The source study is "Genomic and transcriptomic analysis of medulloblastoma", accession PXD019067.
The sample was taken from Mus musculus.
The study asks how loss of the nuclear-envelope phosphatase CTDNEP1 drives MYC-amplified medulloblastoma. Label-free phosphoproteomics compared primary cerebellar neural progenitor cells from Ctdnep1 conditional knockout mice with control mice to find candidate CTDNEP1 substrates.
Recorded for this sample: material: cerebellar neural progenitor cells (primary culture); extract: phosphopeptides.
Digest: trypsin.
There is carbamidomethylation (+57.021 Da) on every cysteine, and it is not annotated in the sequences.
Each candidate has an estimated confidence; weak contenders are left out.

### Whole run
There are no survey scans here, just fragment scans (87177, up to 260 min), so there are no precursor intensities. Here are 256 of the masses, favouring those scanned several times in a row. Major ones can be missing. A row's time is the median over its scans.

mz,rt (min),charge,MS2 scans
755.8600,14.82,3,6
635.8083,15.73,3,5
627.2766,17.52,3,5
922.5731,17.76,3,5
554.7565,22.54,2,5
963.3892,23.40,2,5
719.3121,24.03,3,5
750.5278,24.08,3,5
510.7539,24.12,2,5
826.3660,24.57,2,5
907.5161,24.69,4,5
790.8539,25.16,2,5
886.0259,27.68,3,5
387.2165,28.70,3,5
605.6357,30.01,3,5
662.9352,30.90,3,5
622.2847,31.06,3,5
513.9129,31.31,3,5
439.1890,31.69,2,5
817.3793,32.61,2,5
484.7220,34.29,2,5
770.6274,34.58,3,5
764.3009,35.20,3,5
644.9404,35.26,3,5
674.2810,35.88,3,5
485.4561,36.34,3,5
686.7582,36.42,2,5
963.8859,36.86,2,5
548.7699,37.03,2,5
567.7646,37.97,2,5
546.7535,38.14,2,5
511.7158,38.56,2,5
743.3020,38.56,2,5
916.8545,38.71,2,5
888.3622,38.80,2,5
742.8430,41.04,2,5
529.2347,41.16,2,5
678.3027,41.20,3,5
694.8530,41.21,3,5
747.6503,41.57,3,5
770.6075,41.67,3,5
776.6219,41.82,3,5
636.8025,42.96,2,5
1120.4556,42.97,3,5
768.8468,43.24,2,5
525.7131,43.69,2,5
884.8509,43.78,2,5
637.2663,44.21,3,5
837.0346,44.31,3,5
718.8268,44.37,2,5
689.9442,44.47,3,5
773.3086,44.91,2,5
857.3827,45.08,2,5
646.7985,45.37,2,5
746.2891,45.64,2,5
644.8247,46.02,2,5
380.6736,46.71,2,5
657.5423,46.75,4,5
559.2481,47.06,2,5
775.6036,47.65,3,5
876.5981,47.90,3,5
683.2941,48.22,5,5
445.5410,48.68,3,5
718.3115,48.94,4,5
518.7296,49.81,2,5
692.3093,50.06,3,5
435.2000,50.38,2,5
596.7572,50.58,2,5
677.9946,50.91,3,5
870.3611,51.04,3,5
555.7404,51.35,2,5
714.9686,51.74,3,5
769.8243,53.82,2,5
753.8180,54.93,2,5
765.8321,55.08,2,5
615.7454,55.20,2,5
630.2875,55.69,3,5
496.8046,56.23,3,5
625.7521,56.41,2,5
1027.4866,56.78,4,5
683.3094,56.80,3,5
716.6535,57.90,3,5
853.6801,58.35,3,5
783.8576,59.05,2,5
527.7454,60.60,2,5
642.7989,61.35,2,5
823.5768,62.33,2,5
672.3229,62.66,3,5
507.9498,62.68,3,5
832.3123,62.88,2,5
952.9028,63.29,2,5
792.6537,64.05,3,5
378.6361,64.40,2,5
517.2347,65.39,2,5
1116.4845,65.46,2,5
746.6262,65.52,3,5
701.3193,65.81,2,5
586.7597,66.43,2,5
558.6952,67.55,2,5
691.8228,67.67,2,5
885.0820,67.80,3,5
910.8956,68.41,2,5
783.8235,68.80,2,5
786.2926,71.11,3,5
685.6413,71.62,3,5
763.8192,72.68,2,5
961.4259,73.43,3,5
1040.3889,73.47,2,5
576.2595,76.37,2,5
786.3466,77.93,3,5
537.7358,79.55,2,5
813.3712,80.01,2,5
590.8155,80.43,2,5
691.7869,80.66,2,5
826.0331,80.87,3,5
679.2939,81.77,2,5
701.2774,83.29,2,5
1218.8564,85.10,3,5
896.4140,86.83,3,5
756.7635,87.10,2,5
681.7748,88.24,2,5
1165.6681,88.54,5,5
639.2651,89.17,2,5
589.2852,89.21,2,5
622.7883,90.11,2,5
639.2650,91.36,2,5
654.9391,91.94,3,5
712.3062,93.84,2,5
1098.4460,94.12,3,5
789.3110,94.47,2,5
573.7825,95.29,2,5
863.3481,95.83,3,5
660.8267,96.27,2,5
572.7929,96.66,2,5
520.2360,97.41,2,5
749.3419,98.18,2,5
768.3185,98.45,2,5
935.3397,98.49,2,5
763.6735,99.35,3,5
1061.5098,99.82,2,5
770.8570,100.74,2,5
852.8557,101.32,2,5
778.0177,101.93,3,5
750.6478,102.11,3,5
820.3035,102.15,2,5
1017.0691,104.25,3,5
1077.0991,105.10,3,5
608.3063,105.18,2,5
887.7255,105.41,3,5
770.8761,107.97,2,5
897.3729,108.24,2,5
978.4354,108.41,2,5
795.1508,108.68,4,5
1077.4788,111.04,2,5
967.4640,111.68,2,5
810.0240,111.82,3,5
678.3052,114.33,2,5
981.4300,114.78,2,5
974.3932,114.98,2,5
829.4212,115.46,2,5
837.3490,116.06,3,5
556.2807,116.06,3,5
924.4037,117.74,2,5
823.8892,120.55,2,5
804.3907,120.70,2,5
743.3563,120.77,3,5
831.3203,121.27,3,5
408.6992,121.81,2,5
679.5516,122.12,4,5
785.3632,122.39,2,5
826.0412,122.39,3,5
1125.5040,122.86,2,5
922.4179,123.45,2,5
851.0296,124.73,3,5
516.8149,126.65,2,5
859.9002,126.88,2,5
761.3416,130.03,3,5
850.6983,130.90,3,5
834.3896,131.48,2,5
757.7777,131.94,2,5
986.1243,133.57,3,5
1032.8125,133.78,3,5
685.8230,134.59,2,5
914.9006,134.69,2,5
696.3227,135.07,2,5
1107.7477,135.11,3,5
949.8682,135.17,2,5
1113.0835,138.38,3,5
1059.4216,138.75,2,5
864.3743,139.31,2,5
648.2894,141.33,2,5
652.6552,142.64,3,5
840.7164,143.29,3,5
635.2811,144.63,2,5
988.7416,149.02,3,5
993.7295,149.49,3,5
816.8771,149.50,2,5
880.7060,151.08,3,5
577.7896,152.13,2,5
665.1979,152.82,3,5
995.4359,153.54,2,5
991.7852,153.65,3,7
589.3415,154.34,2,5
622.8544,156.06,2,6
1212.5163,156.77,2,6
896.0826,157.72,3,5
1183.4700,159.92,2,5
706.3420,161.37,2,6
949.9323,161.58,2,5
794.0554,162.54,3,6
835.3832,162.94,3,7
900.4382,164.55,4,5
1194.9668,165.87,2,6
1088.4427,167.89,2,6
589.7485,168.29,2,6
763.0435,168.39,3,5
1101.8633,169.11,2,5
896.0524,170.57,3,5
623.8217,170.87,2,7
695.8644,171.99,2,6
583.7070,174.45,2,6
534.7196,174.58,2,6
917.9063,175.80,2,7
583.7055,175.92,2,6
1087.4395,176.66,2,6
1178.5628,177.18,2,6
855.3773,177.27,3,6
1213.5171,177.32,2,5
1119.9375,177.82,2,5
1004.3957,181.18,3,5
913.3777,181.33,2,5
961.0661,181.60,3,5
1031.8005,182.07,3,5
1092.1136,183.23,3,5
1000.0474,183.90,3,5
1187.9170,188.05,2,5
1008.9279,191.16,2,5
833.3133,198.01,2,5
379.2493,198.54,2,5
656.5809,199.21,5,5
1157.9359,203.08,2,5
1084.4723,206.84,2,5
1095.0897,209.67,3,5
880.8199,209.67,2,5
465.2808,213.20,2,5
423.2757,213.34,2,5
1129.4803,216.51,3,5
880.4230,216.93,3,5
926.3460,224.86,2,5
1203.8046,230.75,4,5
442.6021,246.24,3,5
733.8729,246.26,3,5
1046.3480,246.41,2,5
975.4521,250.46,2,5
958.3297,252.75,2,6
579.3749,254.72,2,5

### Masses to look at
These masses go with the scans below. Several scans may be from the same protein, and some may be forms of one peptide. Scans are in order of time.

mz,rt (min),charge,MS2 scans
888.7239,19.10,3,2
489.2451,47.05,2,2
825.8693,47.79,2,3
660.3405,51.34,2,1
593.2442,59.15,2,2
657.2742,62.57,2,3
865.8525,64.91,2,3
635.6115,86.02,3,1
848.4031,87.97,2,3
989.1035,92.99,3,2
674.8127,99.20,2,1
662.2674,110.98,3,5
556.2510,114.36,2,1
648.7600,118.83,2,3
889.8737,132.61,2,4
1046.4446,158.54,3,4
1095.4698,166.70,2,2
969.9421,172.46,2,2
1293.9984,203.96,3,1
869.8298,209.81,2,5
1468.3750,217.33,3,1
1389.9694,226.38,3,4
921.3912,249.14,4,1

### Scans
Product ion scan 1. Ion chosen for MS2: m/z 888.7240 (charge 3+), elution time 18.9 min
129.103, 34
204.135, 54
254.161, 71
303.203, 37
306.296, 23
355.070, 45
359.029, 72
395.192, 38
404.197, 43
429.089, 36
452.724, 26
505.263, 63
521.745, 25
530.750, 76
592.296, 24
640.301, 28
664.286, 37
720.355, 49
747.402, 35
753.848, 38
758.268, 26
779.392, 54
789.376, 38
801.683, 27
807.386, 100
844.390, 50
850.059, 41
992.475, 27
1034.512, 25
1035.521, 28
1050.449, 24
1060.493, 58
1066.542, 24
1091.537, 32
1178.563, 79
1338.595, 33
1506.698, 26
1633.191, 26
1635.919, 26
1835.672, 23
Matched peaks: 204.135 is y2 +GK; 303.203 is y3 +V; 747.402 is y7; 1034.512 is y10 +GTE; 1091.537 is y11 +G; 1178.563 is y12 +S; 1338.595 is y13 +C; 1506.698 is y15 +PA; 753.848 is y15^2; 254.161 is b2 +RP; 505.263 is b5 +GGH; 592.296 is b6 +S; 720.355 is b7 +Q; 807.386 is b8 +S; 404.197 is b8^2; 452.724 is b9^2 +P; 129.103 is y1-H2O; 789.376 is b8-H2O; 395.192 is b8-H2O^2; 1060.493 is b11-H3PO4; 530.750 is b11-H3PO4^2; 779.392 is a8; 1035.521 is y10 M+1
Candidate: RPGGHSQSPSS(ph)PACSGGTESTQQVGK, 0.75; or RPGGHSQSPS(ph)SPACSGGTESTQQVGK, 0.20
The site of the modification is ambiguous.

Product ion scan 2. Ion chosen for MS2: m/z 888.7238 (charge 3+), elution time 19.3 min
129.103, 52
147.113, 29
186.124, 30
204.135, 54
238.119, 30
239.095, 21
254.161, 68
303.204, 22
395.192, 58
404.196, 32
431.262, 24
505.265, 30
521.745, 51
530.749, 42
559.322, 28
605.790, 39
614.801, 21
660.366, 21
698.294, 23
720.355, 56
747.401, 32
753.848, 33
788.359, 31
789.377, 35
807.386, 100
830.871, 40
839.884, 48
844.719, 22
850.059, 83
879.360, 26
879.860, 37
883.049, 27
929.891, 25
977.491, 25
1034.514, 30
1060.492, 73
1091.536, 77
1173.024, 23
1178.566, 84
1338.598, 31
Matched peaks: 147.113 is y1 +K; 204.135 is y2 +G; 303.204 is y3 +V; 431.262 is y4 +Q; 559.322 is y5 +Q; 660.366 is y6 +T; 747.401 is y7 +S; 977.491 is y9 +TE; 1034.514 is y10 +G; 1091.536 is y11 +G; 1178.566 is y12 +S; 1338.598 is y13 +C; 753.848 is y15^2 +PA; 254.161 is b2 +RP; 505.265 is b5 +GGH; 720.355 is b7 +SQ; 807.386 is b8 +S; 404.196 is b8^2; 129.103 is y1-H2O; 186.124 is y2-H2O; 788.359 is y16-H3PO4^2; 789.377 is b8-H2O; 395.192 is b8-H2O^2; 1060.492 is b11-H3PO4; 530.749 is b11-H3PO4^2; 614.801 is b13-H3PO4^2; 883.049 is prec-NH3^3
Candidate: RPGGHSQSPSS(ph)PACSGGTESTQQVGK, 0.90; or RPGGHSQSPS(ph)SPACSGGTESTQQVGK, 0.05
The site of the modification is ambiguous.

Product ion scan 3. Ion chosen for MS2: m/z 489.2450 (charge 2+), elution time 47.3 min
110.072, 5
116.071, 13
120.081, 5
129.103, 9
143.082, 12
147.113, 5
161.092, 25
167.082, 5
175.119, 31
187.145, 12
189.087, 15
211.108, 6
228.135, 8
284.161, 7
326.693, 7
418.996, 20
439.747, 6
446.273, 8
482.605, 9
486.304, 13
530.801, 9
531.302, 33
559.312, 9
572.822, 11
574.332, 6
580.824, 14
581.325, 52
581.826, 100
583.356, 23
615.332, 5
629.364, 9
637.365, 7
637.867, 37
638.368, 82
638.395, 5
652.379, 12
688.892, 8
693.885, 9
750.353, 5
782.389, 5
Matched peaks: 175.119 is y1 +R; 486.304 is y4 +PLT; 583.356 is y5 +P; 750.353 is y6 +S(ph); 228.135 is b2 +VQ; 652.379 is y6-H3PO4; 326.693 is y6-H3PO4^2; 211.108 is b2-NH3
Candidate: VQS(ph)PPLTR, 0.99

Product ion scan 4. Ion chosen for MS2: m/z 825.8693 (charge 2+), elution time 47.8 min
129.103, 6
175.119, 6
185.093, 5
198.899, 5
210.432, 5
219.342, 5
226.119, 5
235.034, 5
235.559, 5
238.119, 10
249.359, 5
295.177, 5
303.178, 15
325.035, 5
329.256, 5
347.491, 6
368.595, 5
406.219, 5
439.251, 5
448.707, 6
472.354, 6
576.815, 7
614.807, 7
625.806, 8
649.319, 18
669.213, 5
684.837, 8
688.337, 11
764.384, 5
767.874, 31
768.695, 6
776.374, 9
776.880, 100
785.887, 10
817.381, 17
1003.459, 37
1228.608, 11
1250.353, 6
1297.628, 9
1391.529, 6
Matched peaks: 175.119 is y1 +R; 303.178 is y2 +Q; 688.337 is y6; 817.381 is y7 +E; 1003.459 is y8 +W; 1228.608 is y10 +PK; 614.807 is y10^2; 185.093 is b2 +SP; 1297.628 is y11-H3PO4; 649.319 is y11-H3PO4^2; 684.837 is y12-H3PO4^2; 238.119 is b3-H2O; 776.880 is prec-H3PO4^2
Candidate: SPAS(ph)PKWEQAGEQR, 0.99

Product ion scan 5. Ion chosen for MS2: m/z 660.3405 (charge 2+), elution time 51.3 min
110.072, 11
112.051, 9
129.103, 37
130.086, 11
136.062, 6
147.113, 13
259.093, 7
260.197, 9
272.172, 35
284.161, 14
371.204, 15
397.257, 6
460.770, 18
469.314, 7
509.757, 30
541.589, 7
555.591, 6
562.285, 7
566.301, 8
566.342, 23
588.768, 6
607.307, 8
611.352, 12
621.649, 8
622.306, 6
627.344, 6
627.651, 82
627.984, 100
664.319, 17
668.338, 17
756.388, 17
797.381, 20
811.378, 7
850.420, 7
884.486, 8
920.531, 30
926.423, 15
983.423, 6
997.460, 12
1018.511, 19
Matched peaks: 272.172 is y2 +PR; 664.319 is y5 +PKS(ph); 850.420 is y7 +SV; 1018.511 is y9 +PA; 509.757 is y9^2; 566.301 is y10^2 +L; 566.342 is y5-H3PO4; 920.531 is y9-H3PO4; 460.770 is y9-H3PO4^2; 284.161 is b3-H2O; 611.352 is prec-H3PO4^2
Candidate: STLPASVPKS(ph)PR, 0.90

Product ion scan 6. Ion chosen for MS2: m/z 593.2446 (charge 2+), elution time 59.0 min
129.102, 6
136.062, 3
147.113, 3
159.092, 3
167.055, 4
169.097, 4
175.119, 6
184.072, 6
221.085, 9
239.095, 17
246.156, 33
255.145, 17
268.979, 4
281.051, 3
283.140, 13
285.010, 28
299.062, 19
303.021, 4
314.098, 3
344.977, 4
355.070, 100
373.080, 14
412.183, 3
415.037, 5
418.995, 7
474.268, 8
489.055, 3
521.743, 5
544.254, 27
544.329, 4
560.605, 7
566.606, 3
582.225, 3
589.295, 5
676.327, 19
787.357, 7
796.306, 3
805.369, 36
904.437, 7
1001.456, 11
Matched peaks: 175.119 is y1 +R; 246.156 is y2 +A; 474.268 is y4 +LD; 589.295 is y5 +D; 676.327 is y6 +S; 805.369 is y7 +E; 904.437 is y8 +V; 787.357 is y7-H2O; 184.072 is b2-H3PO4; 283.140 is b3-H3PO4; 412.183 is b4-H3PO4; 544.254 is prec-H3PO4^2
Candidate: NS(ph)VESDLDAR, 0.99

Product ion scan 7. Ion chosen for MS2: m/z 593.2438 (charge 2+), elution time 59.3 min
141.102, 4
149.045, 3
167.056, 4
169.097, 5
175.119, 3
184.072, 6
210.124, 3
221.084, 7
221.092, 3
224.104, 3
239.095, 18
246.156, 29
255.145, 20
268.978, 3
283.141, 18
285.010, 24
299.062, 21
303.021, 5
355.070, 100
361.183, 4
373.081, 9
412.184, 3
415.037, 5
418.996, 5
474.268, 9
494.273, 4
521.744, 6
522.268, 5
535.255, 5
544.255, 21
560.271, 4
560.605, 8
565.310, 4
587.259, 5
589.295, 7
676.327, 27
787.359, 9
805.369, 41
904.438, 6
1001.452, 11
Same precursor as scan 6 and at about the same time. Recurring here: scan 6's y1, y2, y4, y5, y6, y7 and y8.
Matched peaks: 175.119 is y1 +R; 246.156 is y2 +A; 361.183 is y3 +D; 474.268 is y4 +L; 589.295 is y5 +D; 676.327 is y6 +S; 805.369 is y7 +E; 904.438 is y8 +V; 787.359 is y7-H2O; 184.072 is b2-H3PO4; 283.141 is b3-H3PO4; 412.184 is b4-H3PO4; 544.255 is prec-H3PO4^2
Candidate: NS(ph)VESDLDAR, 0.99

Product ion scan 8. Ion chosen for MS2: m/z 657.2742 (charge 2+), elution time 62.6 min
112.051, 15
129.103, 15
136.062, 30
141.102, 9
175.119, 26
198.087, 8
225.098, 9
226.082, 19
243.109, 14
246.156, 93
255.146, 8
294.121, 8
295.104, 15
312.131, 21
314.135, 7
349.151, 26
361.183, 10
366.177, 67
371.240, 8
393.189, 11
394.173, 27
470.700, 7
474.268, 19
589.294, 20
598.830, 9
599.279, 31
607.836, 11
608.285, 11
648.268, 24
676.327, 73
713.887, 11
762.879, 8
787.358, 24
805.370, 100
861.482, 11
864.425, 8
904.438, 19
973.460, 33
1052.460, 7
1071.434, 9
Relative to scan 6, this peptide measures about 128.06 Da heavier. Recurring here: scan 6's y1, y2, y4, y5, y6, y7 and y8.
Matched peaks: 175.119 is y1 +R; 246.156 is y2 +A; 361.183 is y3 +D; 474.268 is y4 +L; 589.294 is y5 +D; 676.327 is y6 +S; 805.370 is y7 +E; 904.438 is y8 +V; 1071.434 is y9 +S(ph); 243.109 is b2 +QN; 787.358 is y7-H2O; 973.460 is y9-H3PO4; 225.098 is b2-H2O; 226.082 is b2-NH3; 312.131 is b3-H3PO4; 608.285 is prec-H3PO4^2; 648.268 is prec-H2O^2
Candidate: QNS(ph)VESDLDAR, 0.99

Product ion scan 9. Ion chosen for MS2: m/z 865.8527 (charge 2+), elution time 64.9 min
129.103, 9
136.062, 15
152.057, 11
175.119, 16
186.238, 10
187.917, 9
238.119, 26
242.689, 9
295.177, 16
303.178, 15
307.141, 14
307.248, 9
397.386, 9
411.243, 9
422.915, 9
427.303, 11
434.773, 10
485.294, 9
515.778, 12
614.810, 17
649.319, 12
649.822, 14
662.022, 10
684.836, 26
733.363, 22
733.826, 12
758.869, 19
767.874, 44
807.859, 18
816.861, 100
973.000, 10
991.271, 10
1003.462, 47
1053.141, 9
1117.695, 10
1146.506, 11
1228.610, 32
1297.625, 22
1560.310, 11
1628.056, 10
Relative to scan 4, the neutral mass is about 79.97 Da heavier. Shared peaks include scan 4's y1, y2, y8, y10 and y10^2.
Matched peaks: 175.119 is y1 +R; 303.178 is y2 +Q; 1003.462 is y8; 1228.610 is y10 +PK; 614.810 is y10^2; 733.826 is y12^2 +AS(ph); 1297.625 is y11-H3PO4; 649.319 is y11-H3PO4^2; 684.836 is y12-H3PO4^2; 733.363 is y13-H3PO4^2; 238.119 is b3-H3PO4; 816.861 is prec-H3PO4^2; 649.822 is y11-H3PO4^2 M+1
Candidate: S(ph)PAS(ph)PKWEQAGEQR, 0.99

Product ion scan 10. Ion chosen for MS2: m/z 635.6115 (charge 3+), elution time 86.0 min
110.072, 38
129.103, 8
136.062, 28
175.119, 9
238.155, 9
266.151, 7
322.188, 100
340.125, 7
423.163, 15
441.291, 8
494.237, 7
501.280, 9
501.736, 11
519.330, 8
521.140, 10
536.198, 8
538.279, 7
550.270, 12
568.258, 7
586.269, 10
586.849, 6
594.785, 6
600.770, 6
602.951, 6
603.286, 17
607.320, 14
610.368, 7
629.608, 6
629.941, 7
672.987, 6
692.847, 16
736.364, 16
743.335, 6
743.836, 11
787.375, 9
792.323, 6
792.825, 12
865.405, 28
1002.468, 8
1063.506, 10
Matched peaks: 175.119 is y1 +R; 322.188 is y2 +F; 494.237 is y4 +GD; 607.320 is y5 +I; 736.364 is y6 +E; 865.405 is y7 +E; 1002.468 is y8 +H; 501.736 is y8^2; 594.785 is y10^2 +SV; 692.847 is y12^2 +PV; 568.258 is y14^3 +HT(ph); 340.125 is b3 +DSH; 521.140 is b4 +T(ph); 792.323 is b14^2; 586.269 is y10-NH3^2; 423.163 is b4-H3PO4; 600.770 is b11-H3PO4^2; 743.335 is b14-H3PO4^2; 602.951 is prec-H3PO4^3; 629.608 is prec-H2O^3; 629.941 is prec-NH3^3; 110.072 is Imm-H
Candidate: DSHT(ph)PVSVHEEIGDFR, 0.90; or DS(ph)HTPVSVHEEIGDFR, 0.05
The site of the modification is ambiguous.

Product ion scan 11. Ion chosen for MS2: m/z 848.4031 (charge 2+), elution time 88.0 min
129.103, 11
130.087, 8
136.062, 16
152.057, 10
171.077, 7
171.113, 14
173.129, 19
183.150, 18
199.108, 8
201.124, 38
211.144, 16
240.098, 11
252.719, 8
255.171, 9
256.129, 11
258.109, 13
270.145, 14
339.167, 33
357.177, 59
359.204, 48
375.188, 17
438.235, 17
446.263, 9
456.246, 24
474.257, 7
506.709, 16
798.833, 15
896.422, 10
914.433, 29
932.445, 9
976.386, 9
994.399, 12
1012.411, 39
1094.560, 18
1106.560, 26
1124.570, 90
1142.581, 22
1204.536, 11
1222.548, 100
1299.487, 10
Matched peaks: 359.204 is y3 +PSR; 1012.411 is y10; 506.709 is y10^2; 1222.548 is y12 +PL; 201.124 is b2 +VT; 375.188 is b4 +SS; 474.257 is b5 +V; 914.433 is y10-H3PO4; 994.399 is y10-H2O; 1124.570 is y12-H3PO4; 1204.536 is y12-H2O; 270.145 is b3-H2O; 357.177 is b4-H2O; 456.246 is b5-H2O; 173.129 is a2; 446.263 is a5; 183.150 is internal PL-CO; 211.144 is internal PL
Candidate: VTSSVPLPSGGTSS(ph)PSR, 0.70; or VTSSVPLPSGGTS(ph)SPSR, 0.05; or VTSSVPLPSGGT(ph)SSPSR, 0.05
The site of the modification is ambiguous.

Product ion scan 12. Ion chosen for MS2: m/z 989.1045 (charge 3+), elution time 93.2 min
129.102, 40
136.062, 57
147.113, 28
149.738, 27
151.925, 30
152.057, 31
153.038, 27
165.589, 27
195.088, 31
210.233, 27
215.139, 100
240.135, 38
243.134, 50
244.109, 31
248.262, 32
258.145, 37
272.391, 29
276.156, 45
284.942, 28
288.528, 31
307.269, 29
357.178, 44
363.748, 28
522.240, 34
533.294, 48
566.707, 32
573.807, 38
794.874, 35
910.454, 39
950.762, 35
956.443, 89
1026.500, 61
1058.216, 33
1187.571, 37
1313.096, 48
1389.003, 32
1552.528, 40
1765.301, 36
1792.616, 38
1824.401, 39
Matched peaks: 147.113 is y1 +K; 276.156 is y2 +E; 533.294 is y5 +GSL; 910.454 is y8 +ETF; 243.134 is b2 +LE; 357.178 is b3 +N; 1187.571 is b10; 129.102 is y1-H2O; 258.145 is y2-H2O; 1026.500 is y18-H3PO4^2; 1313.096 is y23-H3PO4^2; 215.139 is a2; 956.443 is prec-H3PO4^3
Candidate: LENESQDSRKSLEDES(ph)QETFGSLEK, 0.45; or LENESQDSRKS(ph)LEDESQETFGSLEK, 0.25; or LENESQDS(ph)RKSLEDESQETFGSLEK, 0.15
The site of the modification is ambiguous.

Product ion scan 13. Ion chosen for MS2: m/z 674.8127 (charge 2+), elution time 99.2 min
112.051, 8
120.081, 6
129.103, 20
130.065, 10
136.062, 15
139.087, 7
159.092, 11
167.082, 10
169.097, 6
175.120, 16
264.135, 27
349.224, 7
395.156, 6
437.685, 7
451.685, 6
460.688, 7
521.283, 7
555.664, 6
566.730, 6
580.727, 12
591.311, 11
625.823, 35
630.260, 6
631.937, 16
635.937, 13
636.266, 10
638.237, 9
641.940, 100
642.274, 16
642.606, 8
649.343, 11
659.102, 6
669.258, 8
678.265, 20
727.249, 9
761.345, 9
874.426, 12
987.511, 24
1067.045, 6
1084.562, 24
Matched peaks: 175.120 is y1 +R; 761.345 is y7; 874.426 is y8 +L; 987.511 is y9 +L; 1084.562 is y10 +P; 591.311 is y11^2 +P; 167.082 is b2-H3PO4; 264.135 is b3-H3PO4; 625.823 is prec-H3PO4^2
Candidate: S(ph)PPLLESPDASR, 0.99

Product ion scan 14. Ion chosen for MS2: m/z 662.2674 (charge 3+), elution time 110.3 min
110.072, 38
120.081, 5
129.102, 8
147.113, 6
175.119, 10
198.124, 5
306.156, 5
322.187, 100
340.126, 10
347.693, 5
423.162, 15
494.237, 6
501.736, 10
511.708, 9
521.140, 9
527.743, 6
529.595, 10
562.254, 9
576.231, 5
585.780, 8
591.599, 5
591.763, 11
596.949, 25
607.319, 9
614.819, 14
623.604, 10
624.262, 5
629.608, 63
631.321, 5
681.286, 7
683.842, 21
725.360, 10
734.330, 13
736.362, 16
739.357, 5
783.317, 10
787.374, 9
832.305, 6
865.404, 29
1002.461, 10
Relative to scan 10, the neutral mass is about 79.97 Da heavier. Recurring here: scan 10's y1, y2, y4, y5, y6, y7, y8 and y8^2. Moved by the same mass, divided by the ion's charge: that scan's b14^2 to 832.305.
Matched peaks: 175.119 is y1 +R; 322.187 is y2 +F; 494.237 is y4 +GD; 607.319 is y5 +I; 736.362 is y6 +E; 865.404 is y7 +E; 1002.461 is y8 +H; 501.736 is y8^2; 340.126 is b3 +DSH; 521.140 is b4 +T(ph); 832.305 is b14^2; 585.780 is y10-H3PO4^2; 683.842 is y12-H3PO4^2; 423.162 is b4-H3PO4; 511.708 is b9-H3PO4^2; 576.231 is b10-H3PO4^2; 783.317 is b14-H3PO4^2; 629.608 is prec-H3PO4^3; 110.072 is Imm-H; 120.081 is Imm-F
Candidate: DSHT(ph)PVS(ph)VHEEIGDFR, 0.95; or DS(ph)HTPVS(ph)VHEEIGDFR, 0.05
The site of the modification is ambiguous.

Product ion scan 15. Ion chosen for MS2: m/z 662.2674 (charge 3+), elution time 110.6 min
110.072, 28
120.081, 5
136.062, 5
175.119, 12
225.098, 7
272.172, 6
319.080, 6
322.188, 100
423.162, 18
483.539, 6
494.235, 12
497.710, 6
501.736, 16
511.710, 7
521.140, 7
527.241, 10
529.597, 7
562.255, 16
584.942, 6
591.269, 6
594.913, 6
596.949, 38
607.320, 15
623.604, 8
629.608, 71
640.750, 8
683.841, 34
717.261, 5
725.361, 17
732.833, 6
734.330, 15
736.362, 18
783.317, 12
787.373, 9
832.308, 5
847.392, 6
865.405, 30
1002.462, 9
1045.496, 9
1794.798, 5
Same precursor as scan 14 and at about the same time. Recurring here: that scan's y1, y2, y4, y5, y6, y7, y8 and y8^2.
Matched peaks: 175.119 is y1 +R; 322.188 is y2 +F; 494.235 is y4 +GD; 607.320 is y5 +I; 736.362 is y6 +E; 865.405 is y7 +E; 1002.462 is y8 +H; 501.736 is y8^2; 732.833 is y12^2; 594.913 is y14^3 +HT(ph); 521.140 is b4; 717.261 is b6 +PV; 832.308 is b14^2; 847.392 is y7-H2O; 683.841 is y12-H3PO4^2; 423.162 is b4-H3PO4; 511.710 is b9-H3PO4^2; 640.750 is b11-H3PO4^2; 783.317 is b14-H3PO4^2; 629.608 is prec-H3PO4^3; 225.098 is internal SH; 319.080 is internal HT(ph); 110.072 is Imm-H; 120.081 is Imm-F
Candidate: DSHT(ph)PVS(ph)VHEEIGDFR, 0.55; or DS(ph)HTPVS(ph)VHEEIGDFR, 0.45
The site of the modification is ambiguous.

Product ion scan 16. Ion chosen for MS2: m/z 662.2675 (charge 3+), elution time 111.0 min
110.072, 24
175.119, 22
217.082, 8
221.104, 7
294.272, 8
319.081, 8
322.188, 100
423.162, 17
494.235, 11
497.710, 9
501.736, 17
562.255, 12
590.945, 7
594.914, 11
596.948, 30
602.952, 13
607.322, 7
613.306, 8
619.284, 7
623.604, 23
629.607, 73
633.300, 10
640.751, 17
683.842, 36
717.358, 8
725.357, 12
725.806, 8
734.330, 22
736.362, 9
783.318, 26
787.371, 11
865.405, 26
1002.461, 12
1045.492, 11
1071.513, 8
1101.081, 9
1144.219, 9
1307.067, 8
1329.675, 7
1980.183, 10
The same precursor as scan 14. Shared peaks include scan 14's y1, y2, y4, y5, y6, y7, y8 and y8^2.
Matched peaks: 175.119 is y1 +R; 322.188 is y2 +F; 494.235 is y4 +GD; 607.322 is y5 +I; 736.362 is y6 +E; 865.405 is y7 +E; 1002.461 is y8 +H; 501.736 is y8^2; 594.914 is y14^3; 683.842 is y12-H3PO4^2; 423.162 is b4-H3PO4; 619.284 is b6-H3PO4; 640.751 is b11-H3PO4^2; 725.806 is b13-H3PO4^2; 783.318 is b14-H3PO4^2; 629.607 is prec-H3PO4^3; 319.081 is internal HT(ph); 110.072 is Imm-H
Candidate: DSHT(ph)PVS(ph)VHEEIGDFR, 0.65; or DS(ph)HTPVS(ph)VHEEIGDFR, 0.30
The site of the modification is ambiguous.

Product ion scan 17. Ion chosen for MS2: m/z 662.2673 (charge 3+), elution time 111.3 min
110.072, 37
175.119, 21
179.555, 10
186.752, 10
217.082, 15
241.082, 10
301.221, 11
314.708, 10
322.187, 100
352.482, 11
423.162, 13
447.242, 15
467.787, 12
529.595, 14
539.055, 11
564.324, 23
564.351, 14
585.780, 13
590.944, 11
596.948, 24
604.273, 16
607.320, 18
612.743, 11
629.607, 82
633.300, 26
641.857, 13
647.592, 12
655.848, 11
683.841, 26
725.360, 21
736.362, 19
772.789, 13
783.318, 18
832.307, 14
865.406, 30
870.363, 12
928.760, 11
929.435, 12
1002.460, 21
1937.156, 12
The same precursor as scan 14. Recurring here: scan 14's b14^2, y1, y2, y5, y6, y7 and y8.
Matched peaks: 175.119 is y1 +R; 322.187 is y2 +F; 607.320 is y5 +IGD; 736.362 is y6 +E; 865.406 is y7 +E; 1002.460 is y8 +H; 832.307 is b14^2; 585.780 is y10-H3PO4^2; 683.841 is y12-H3PO4^2; 423.162 is b4-H3PO4; 783.318 is b14-H3PO4^2; 629.607 is prec-H3PO4^3; 110.072 is Imm-H
Candidate: DSHT(ph)PVS(ph)VHEEIGDFR, 0.75; or DS(ph)HTPVS(ph)VHEEIGDFR, 0.25
The site of the modification is ambiguous.

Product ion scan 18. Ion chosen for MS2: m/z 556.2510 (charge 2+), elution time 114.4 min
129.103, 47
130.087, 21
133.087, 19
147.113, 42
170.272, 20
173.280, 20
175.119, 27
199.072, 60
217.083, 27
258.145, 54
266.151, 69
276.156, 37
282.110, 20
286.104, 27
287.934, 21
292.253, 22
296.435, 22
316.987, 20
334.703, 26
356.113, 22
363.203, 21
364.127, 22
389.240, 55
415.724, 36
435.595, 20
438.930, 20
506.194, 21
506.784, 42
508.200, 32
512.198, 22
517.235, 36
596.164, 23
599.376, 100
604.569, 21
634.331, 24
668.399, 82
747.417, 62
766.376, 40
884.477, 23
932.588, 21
Matched peaks: 147.113 is y1 +K; 276.156 is y2 +E; 389.240 is y3 +L; 599.376 is y5 +PL; 766.376 is y6 +S(ph); 217.083 is b2 +(ac)-SS; 129.103 is y1-H2O; 130.087 is y1-NH3; 258.145 is y2-H2O; 668.399 is y6-H3PO4; 334.703 is y6-H3PO4^2; 884.477 is y8-H3PO4; 199.072 is b2-H2O; 512.198 is b5-H3PO4
Candidate: (ac)-SSES(ph)PLLEK, 0.99

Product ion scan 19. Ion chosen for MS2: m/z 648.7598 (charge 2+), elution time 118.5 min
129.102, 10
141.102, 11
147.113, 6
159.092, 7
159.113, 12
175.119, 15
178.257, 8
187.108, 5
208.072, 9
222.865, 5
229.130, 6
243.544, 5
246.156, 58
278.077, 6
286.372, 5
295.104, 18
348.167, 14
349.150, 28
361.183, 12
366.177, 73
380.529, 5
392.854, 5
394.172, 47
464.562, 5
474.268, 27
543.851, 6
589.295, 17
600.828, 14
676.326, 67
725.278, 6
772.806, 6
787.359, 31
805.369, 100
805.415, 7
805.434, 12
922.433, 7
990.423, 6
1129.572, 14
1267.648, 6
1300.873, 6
Against scan 8, the neutral mass is about 17.03 Da lighter. Shared peaks include scan 8's y1, y2, y3, y4, y5, y6 and y7.
Matched peaks: 175.119 is y1 +R; 246.156 is y2 +A; 361.183 is y3 +D; 474.268 is y4 +L; 589.295 is y5 +D; 676.326 is y6 +S; 805.369 is y7 +E; 229.130 is y2-NH3; 787.359 is y7-H2O; 208.072 is b2-H2O; 295.104 is b3-H3PO4; 394.172 is b4-H3PO4; 725.278 is b7-H3PO4
Candidate: (pyro)-QNS(ph)VESDLDAR, 0.99

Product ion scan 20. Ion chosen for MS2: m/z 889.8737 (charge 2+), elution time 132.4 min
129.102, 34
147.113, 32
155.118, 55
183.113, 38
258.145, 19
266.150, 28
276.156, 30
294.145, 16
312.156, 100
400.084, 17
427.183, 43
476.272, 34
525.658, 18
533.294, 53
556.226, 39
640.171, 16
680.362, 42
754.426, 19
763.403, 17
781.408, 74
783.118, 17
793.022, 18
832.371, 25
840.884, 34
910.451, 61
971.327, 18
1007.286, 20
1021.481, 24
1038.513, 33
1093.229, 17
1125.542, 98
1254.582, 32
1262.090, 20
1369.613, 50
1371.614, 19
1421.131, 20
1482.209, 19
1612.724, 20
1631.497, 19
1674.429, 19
Matched peaks: 147.113 is y1 +K; 276.156 is y2 +E; 476.272 is y4 +SL; 533.294 is y5 +G; 680.362 is y6 +F; 781.408 is y7 +T; 910.451 is y8 +E; 1038.513 is y9 +Q; 1125.542 is y10 +S; 1254.582 is y11 +E; 1369.613 is y12 +D; 129.102 is y1-H2O; 258.145 is y2-H2O; 763.403 is y7-H2O; 1021.481 is y9-NH3; 183.113 is b2-H3PO4; 312.156 is b3-H3PO4; 427.183 is b4-H3PO4; 556.226 is b5-H3PO4; 840.884 is prec-H3PO4^2
Candidate: S(ph)LEDESQETFGSLEK, 0.99

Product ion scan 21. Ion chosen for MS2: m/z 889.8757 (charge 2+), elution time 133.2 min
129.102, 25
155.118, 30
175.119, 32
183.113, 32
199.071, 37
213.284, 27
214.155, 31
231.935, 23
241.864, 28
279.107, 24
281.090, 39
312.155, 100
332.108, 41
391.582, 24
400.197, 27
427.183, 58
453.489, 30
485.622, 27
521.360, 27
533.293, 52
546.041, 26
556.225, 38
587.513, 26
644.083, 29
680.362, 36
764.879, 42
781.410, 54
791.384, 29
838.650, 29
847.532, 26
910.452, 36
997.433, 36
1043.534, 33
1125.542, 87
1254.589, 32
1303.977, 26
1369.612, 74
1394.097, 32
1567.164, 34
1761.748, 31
Same precursor as scan 20. Shared peaks include that scan's y5, y6, y7, y8, y10, y11 and y12.
Matched peaks: 533.293 is y5; 680.362 is y6 +F; 781.410 is y7 +T; 910.452 is y8 +E; 1125.542 is y10 +SQ; 1254.589 is y11 +E; 1369.612 is y12 +D; 281.090 is b2 +S(ph)L; 129.102 is y1-H2O; 183.113 is b2-H3PO4; 312.155 is b3-H3PO4; 427.183 is b4-H3PO4; 556.225 is b5-H3PO4; 332.108 is internal DES
Candidate: S(ph)LEDESQETFGSLEK, 0.99

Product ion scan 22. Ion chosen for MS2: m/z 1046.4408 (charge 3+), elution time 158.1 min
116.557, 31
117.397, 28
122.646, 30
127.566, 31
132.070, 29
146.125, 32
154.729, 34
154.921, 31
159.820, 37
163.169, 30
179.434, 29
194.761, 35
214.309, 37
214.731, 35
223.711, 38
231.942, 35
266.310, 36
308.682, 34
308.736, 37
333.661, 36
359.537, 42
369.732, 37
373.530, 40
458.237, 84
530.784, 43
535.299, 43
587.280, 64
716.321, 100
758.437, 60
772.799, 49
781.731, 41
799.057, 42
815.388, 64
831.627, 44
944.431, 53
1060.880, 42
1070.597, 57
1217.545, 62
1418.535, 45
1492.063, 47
Matched peaks: 458.237 is y4; 587.280 is y5 +E; 716.321 is y6 +E; 815.388 is y7 +V; 944.431 is y8 +E; 1217.545 is y10 +CL
Candidate: WNPETVES(ph)PGGVEDSQQCLEVEEGPER, 0.35; or WNPETVESPGGVEDS(ph)QQCLEVEEGPER, 0.15; or WNPET(ph)VESPGGVEDSQQCLEVEEGPER, 0.10
The site of the modification is ambiguous.

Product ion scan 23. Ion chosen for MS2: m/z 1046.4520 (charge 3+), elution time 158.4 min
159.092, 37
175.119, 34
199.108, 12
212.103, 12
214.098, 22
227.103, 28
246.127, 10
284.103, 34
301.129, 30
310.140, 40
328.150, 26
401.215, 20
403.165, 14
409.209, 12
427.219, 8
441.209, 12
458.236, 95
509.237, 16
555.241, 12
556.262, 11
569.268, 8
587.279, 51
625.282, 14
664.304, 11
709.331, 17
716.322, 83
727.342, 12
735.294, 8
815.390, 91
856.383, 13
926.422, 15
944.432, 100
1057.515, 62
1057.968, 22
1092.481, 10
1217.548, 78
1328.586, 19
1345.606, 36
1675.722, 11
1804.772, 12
Matched peaks: 175.119 is y1 +R; 401.215 is y3 +PE; 458.236 is y4 +G; 587.279 is y5 +E; 716.322 is y6 +E; 815.390 is y7 +V; 944.432 is y8 +E; 1057.515 is y9 +L; 1217.548 is y10 +C; 1345.606 is y11 +Q; 1675.722 is y14 +DSQ; 1804.772 is y15 +E; 1057.968 is y19^2; 301.129 is b2 +WN; 727.342 is b6; 856.383 is b7 +E; 441.209 is y4-NH3; 569.268 is y5-H2O; 926.422 is y8-H2O; 1328.586 is y11-NH3; 664.304 is y11-H2O^2; 1092.481 is y20-H3PO4^2; 284.103 is b2-NH3; 709.331 is b6-H2O; 199.108 is internal PE-CO; 212.103 is internal NP; 227.103 is internal PE; 310.140 is internal PET-H2O; 328.150 is internal PET; 403.165 is internal CLE; 427.219 is internal PETV; 555.241 is internal PGGVED; 556.262 is internal PETVE; 159.092 is Imm-W
Candidate: WNPETVES(ph)PGGVEDSQQCLEVEEGPER, 0.90

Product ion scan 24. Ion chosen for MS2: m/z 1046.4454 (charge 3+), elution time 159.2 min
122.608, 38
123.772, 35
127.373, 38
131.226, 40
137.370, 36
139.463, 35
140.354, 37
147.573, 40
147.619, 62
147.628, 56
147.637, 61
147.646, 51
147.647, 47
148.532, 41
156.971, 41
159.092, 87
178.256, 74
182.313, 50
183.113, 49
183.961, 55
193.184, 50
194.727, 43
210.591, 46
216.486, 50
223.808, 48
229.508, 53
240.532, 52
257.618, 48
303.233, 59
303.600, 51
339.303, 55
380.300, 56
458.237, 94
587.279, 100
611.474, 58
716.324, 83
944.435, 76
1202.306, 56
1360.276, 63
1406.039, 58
Matched peaks: 458.237 is y4; 587.279 is y5 +E; 716.324 is y6 +E; 944.435 is y8 +EV; 159.092 is Imm-W
Candidate: WNPETVES(ph)PGGVEDSQQCLEVEEGPER, 0.35; or WNPETVESPGGVEDS(ph)QQCLEVEEGPER, 0.15; or WNPET(ph)VESPGGVEDSQQCLEVEEGPER, 0.10
The site of the modification is ambiguous.

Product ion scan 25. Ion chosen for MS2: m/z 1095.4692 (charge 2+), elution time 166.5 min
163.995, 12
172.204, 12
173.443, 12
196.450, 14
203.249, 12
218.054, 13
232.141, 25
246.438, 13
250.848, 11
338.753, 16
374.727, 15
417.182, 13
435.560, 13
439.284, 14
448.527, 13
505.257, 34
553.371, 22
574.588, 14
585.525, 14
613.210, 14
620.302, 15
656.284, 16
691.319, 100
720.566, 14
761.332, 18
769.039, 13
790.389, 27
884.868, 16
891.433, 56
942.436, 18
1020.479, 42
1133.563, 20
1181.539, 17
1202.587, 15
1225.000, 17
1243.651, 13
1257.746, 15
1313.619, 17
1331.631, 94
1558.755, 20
Matched peaks: 232.141 is y2 +GR; 505.257 is y4 +CL; 691.319 is y6 +GE; 790.389 is y7 +V; 891.433 is y8 +T; 1020.479 is y9 +E; 1133.563 is y10 +L; 761.332 is b7; 1202.587 is y11-H3PO4; 1331.631 is y12-H3PO4; 1558.755 is y14-H3PO4
Candidate: SSETENIES(ph)LETVGECLGR, 0.99

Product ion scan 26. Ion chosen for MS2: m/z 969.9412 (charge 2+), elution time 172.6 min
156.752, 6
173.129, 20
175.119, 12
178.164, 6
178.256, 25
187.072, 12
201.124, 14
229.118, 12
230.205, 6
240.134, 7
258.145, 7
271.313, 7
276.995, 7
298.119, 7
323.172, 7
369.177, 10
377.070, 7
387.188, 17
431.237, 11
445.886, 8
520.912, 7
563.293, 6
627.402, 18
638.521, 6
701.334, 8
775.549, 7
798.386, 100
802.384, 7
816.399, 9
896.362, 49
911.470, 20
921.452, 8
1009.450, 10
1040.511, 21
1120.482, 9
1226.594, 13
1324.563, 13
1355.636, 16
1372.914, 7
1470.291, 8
Matched peaks: 175.119 is y1 +R; 431.237 is y3 +QQ; 896.362 is y8; 1009.450 is y9 +L; 1324.563 is y11 +WE; 201.124 is b2 +SL; 258.145 is b3 +G; 387.188 is b4 +E; 701.334 is y7-H3PO4; 798.386 is y8-H3PO4; 911.470 is y9-H3PO4; 1040.511 is y10-H3PO4; 1120.482 is y10-H2O; 1226.594 is y11-H3PO4; 1355.636 is y12-H3PO4; 240.134 is b3-H2O; 369.177 is b4-H2O; 173.129 is a2; 187.072 is internal GE; 229.118 is internal EV
Candidate: SLGEVEWELPGSGS(ph)QQR, 0.50; or SLGEVEWELPGS(ph)GSQQR, 0.35
The site of the modification is ambiguous.

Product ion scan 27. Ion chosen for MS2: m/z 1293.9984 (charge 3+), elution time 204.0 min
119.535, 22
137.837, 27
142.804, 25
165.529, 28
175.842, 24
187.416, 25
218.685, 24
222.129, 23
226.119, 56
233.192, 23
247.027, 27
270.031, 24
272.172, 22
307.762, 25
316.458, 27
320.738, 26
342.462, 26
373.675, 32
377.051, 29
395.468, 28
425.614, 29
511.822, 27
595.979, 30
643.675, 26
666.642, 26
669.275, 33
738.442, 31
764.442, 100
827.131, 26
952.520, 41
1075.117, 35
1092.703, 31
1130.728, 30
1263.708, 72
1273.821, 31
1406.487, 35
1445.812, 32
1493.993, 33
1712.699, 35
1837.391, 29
Matched peaks: 272.172 is y2 +PR; 764.442 is y7; 952.520 is y9 +TS; 1263.708 is y12 +PTI; 738.442 is b7; 1445.812 is y14-H3PO4
Candidate: EVTPVLVAQTQSSGPQTSTTPQVLS(ph)PTITSPPNALPR, 0.60

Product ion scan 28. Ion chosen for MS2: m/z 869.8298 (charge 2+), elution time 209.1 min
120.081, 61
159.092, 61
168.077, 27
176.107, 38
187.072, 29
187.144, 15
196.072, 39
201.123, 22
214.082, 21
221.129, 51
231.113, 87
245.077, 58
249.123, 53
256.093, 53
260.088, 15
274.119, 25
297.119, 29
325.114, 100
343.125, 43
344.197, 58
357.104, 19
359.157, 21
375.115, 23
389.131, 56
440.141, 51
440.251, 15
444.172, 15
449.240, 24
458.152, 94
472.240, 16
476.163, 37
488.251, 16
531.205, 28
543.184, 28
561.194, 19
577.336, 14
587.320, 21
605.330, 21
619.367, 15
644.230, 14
Matched peaks: 249.123 is b2 +FT; 449.240 is b4 +LS; 605.330 is b6 +GV; 245.077 is y2-H2O; 389.131 is y4-H3PO4; 476.163 is y5-H3PO4; 231.113 is b2-H2O; 344.197 is b3-H2O; 488.251 is b5-H2O; 587.320 is b6-H2O; 221.129 is a2; 577.336 is a6; 187.072 is internal GE; 201.123 is internal LS; 260.088 is internal GDS; 274.119 is internal SW; 359.157 is internal SGVD; 375.115 is internal DGDS; 120.081 is Imm-F; 159.092 is Imm-W
Candidate: FTLSGVDGDSWSS(ph)GED, 0.75; or FTLSGVDGDSWS(ph)SGED, 0.10
The site of the modification is ambiguous.

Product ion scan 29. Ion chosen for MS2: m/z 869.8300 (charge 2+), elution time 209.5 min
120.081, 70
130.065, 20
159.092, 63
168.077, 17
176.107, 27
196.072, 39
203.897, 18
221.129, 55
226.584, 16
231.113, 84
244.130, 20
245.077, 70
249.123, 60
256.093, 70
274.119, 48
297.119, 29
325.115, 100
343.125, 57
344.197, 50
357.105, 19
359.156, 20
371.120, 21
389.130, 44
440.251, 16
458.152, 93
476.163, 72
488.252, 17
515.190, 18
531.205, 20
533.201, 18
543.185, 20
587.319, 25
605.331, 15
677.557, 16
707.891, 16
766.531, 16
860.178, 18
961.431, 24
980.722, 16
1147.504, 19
Matched peaks: 249.123 is b2 +FT; 605.331 is b6; 245.077 is y2-H2O; 389.130 is y4-H3PO4; 476.163 is y5-H3PO4; 231.113 is b2-H2O; 344.197 is b3-H2O; 488.252 is b5-H2O; 587.319 is b6-H2O; 961.431 is b10-H2O; 1147.504 is b11-H2O; 221.129 is a2; 244.130 is internal SGV; 274.119 is internal SW; 359.156 is internal SGVD; 120.081 is Imm-F; 159.092 is Imm-W
Candidate: FTLSGVDGDSWSS(ph)GED, 0.85; or FTLSGVDGDSWS(ph)SGED, 0.05
The site of the modification is ambiguous.

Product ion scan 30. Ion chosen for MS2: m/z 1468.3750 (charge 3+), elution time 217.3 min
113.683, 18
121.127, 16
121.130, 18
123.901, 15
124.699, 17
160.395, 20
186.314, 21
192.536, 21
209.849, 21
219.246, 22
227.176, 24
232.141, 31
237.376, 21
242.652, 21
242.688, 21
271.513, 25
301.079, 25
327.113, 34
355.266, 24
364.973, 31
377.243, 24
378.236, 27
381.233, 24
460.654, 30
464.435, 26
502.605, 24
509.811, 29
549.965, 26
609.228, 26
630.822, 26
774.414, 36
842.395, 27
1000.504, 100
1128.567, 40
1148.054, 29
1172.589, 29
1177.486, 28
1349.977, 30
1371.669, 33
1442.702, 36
Matched peaks: 232.141 is y2 +GR; 774.414 is y8; 1000.504 is y10 +PE; 1128.567 is y11 +Q; 1371.669 is y13 +GW; 1442.702 is y14 +A; 1148.054 is y22^2; 227.176 is b2 +LL
Candidate: LLEPCS(ph)PIPILTDAHELQPQAEGIQEAGWQPEAGTEALGR selected as M+1, 0.50; or LLEPCSPIPILT(ph)DAHELQPQAEGIQEAGWQPEAGTEALGR selected as M+1, 0.05; or LLEPCS(ph)PIPILTDAHELQ(deam)PQAEGIQEAGWQPEAGTEALGR, 0.05

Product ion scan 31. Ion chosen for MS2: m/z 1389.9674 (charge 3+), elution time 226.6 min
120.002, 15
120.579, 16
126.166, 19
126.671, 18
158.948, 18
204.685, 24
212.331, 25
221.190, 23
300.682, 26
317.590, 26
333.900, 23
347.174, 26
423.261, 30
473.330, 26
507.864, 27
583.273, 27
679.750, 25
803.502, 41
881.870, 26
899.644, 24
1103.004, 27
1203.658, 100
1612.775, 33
Matched peaks: 423.261 is y3 +YLK; 803.502 is y7; 1203.658 is y11; 583.273 is b6
Candidate: GEIPEGLQDWEEGREDS(ph)EADELGETLPDSTPLGLYLK, 0.40; or GEIPEGLQDWEEGREDSEADELGET(ph)LPDSTPLGLYLK, 0.20
The site of the modification is ambiguous.

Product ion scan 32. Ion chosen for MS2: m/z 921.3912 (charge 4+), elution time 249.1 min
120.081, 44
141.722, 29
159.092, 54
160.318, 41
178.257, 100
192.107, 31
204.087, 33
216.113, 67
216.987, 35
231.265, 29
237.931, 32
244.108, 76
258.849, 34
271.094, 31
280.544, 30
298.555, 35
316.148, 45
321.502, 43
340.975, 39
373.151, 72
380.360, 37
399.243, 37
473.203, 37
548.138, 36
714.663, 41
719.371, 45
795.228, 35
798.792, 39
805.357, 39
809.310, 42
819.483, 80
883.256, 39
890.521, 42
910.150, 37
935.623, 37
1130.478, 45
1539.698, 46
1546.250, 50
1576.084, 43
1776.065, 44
Matched peaks: 819.483 is y7; 890.521 is y8 +A; 719.371 is y13^2; 244.108 is b2 +GW; 373.151 is b3 +E; 216.113 is a2; 159.092 is Imm-W
Candidate: GWEESGEGWGEEEAS(ph)LETSDHEGSHAPQPRPPK, 0.30; or GWEES(ph)GEGWGEEEASLETSDHEGSHAPQPRPPK, 0.15; or GWEESGEGWGEEEASLET(ph)SDHEGSHAPQPRPPK, 0.10; or GWEESGEGWGEEEASLETS(ph)DHEGSHAPQPRPPK, 0.05
The site of the modification is ambiguous.

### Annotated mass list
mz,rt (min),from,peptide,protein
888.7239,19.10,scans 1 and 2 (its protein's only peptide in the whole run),RPGGHSQSPSS(ph)PACSGGTESTQQVGK (site uncertain),Zfp646 (rests on one peptide)
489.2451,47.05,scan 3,VQS(ph)PPLTR,Bptf
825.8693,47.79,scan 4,SPAS(ph)PKWEQAGEQR,Nes
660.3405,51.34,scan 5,STLPASVPKS(ph)PR,Bptf
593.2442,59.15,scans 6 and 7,NS(ph)VESDLDAR,Bptf
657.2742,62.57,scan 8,QNS(ph)VESDLDAR,Bptf
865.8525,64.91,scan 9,S(ph)PAS(ph)PKWEQAGEQR,Nes
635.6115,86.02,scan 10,DSHT(ph)PVSVHEEIGDFR (site uncertain),Bptf
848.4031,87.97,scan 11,VTSSVPLPSGGTSS(ph)PSR (site uncertain),Snx17
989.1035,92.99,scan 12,LENESQDSRKSLEDES(ph)QETFGSLEK (site uncertain),Nes
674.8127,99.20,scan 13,S(ph)PPLLESPDASR,Snx17
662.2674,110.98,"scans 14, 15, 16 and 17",DSHT(ph)PVS(ph)VHEEIGDFR (site uncertain),Bptf
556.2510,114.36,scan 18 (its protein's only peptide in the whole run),(ac)-SSES(ph)PLLEK,Mis18a (rests on one peptide)
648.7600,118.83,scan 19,(pyro)-QNS(ph)VESDLDAR,Bptf
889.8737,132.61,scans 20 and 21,S(ph)LEDESQETFGSLEK,Nes
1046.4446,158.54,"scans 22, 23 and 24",WNPETVES(ph)PGGVEDSQQCLEVEEGPER,Nes
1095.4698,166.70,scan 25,SSETENIES(ph)LETVGECLGR,Nes
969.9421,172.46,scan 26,SLGEVEWELPGSGS(ph)QQR (site uncertain),Nes
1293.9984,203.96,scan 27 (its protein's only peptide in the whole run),EVTPVLVAQTQSSGPQTSTTPQVLS(ph)PTITSPPNALPR (uncertain),"Cdc27, if the peptide is right (rests on one peptide)"
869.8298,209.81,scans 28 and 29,FTLSGVDGDSWSS(ph)GED (site uncertain),Nes
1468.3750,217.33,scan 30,LLEPCS(ph)PIPILTDAHELQPQAEGIQEAGWQPEAGTEALGR selected as M+1 (only a guess),"Nes, if the peptide is right"
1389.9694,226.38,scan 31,GEIPEGLQDWEEGREDS(ph)EADELGETLPDSTPLGLYLK (only a guess),"Nes, if the peptide is right"
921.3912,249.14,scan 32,GWEESGEGWGEEEAS(ph)LETSDHEGSHAPQPRPPK (only a guess),"Nes, if the peptide is right"

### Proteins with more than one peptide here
- Scans 3, 5, 6, 7, 8, 10, 14, 15, 16, 17 and 19: 5 peptides of Bromodomain PHD finger transcription factor (Bptf, A2A654). These scans cover residues 749-764, 1310-1320, 1379-1390 and 2466-2473 of its 3036 residues.
- Scans 4, 9, 12, 20, 21, 23, 25, 26, 28 and 29: 7 peptides of Nestin (Nes, Q6P5H2). These scans cover residues 1000-1024, 1106-1124, 1181-1207, 1216-1232, 1562-1575 and 1849-1864 of its 1864 residues. Scans 22, 24, 30, 31 and 32 may belong here too.
- Scans 11 and 13: 2 peptides of Sorting nexin-17 (Snx17, Q8BVL3). These scans cover residues 323-339 and 415-426 of its 470 residues.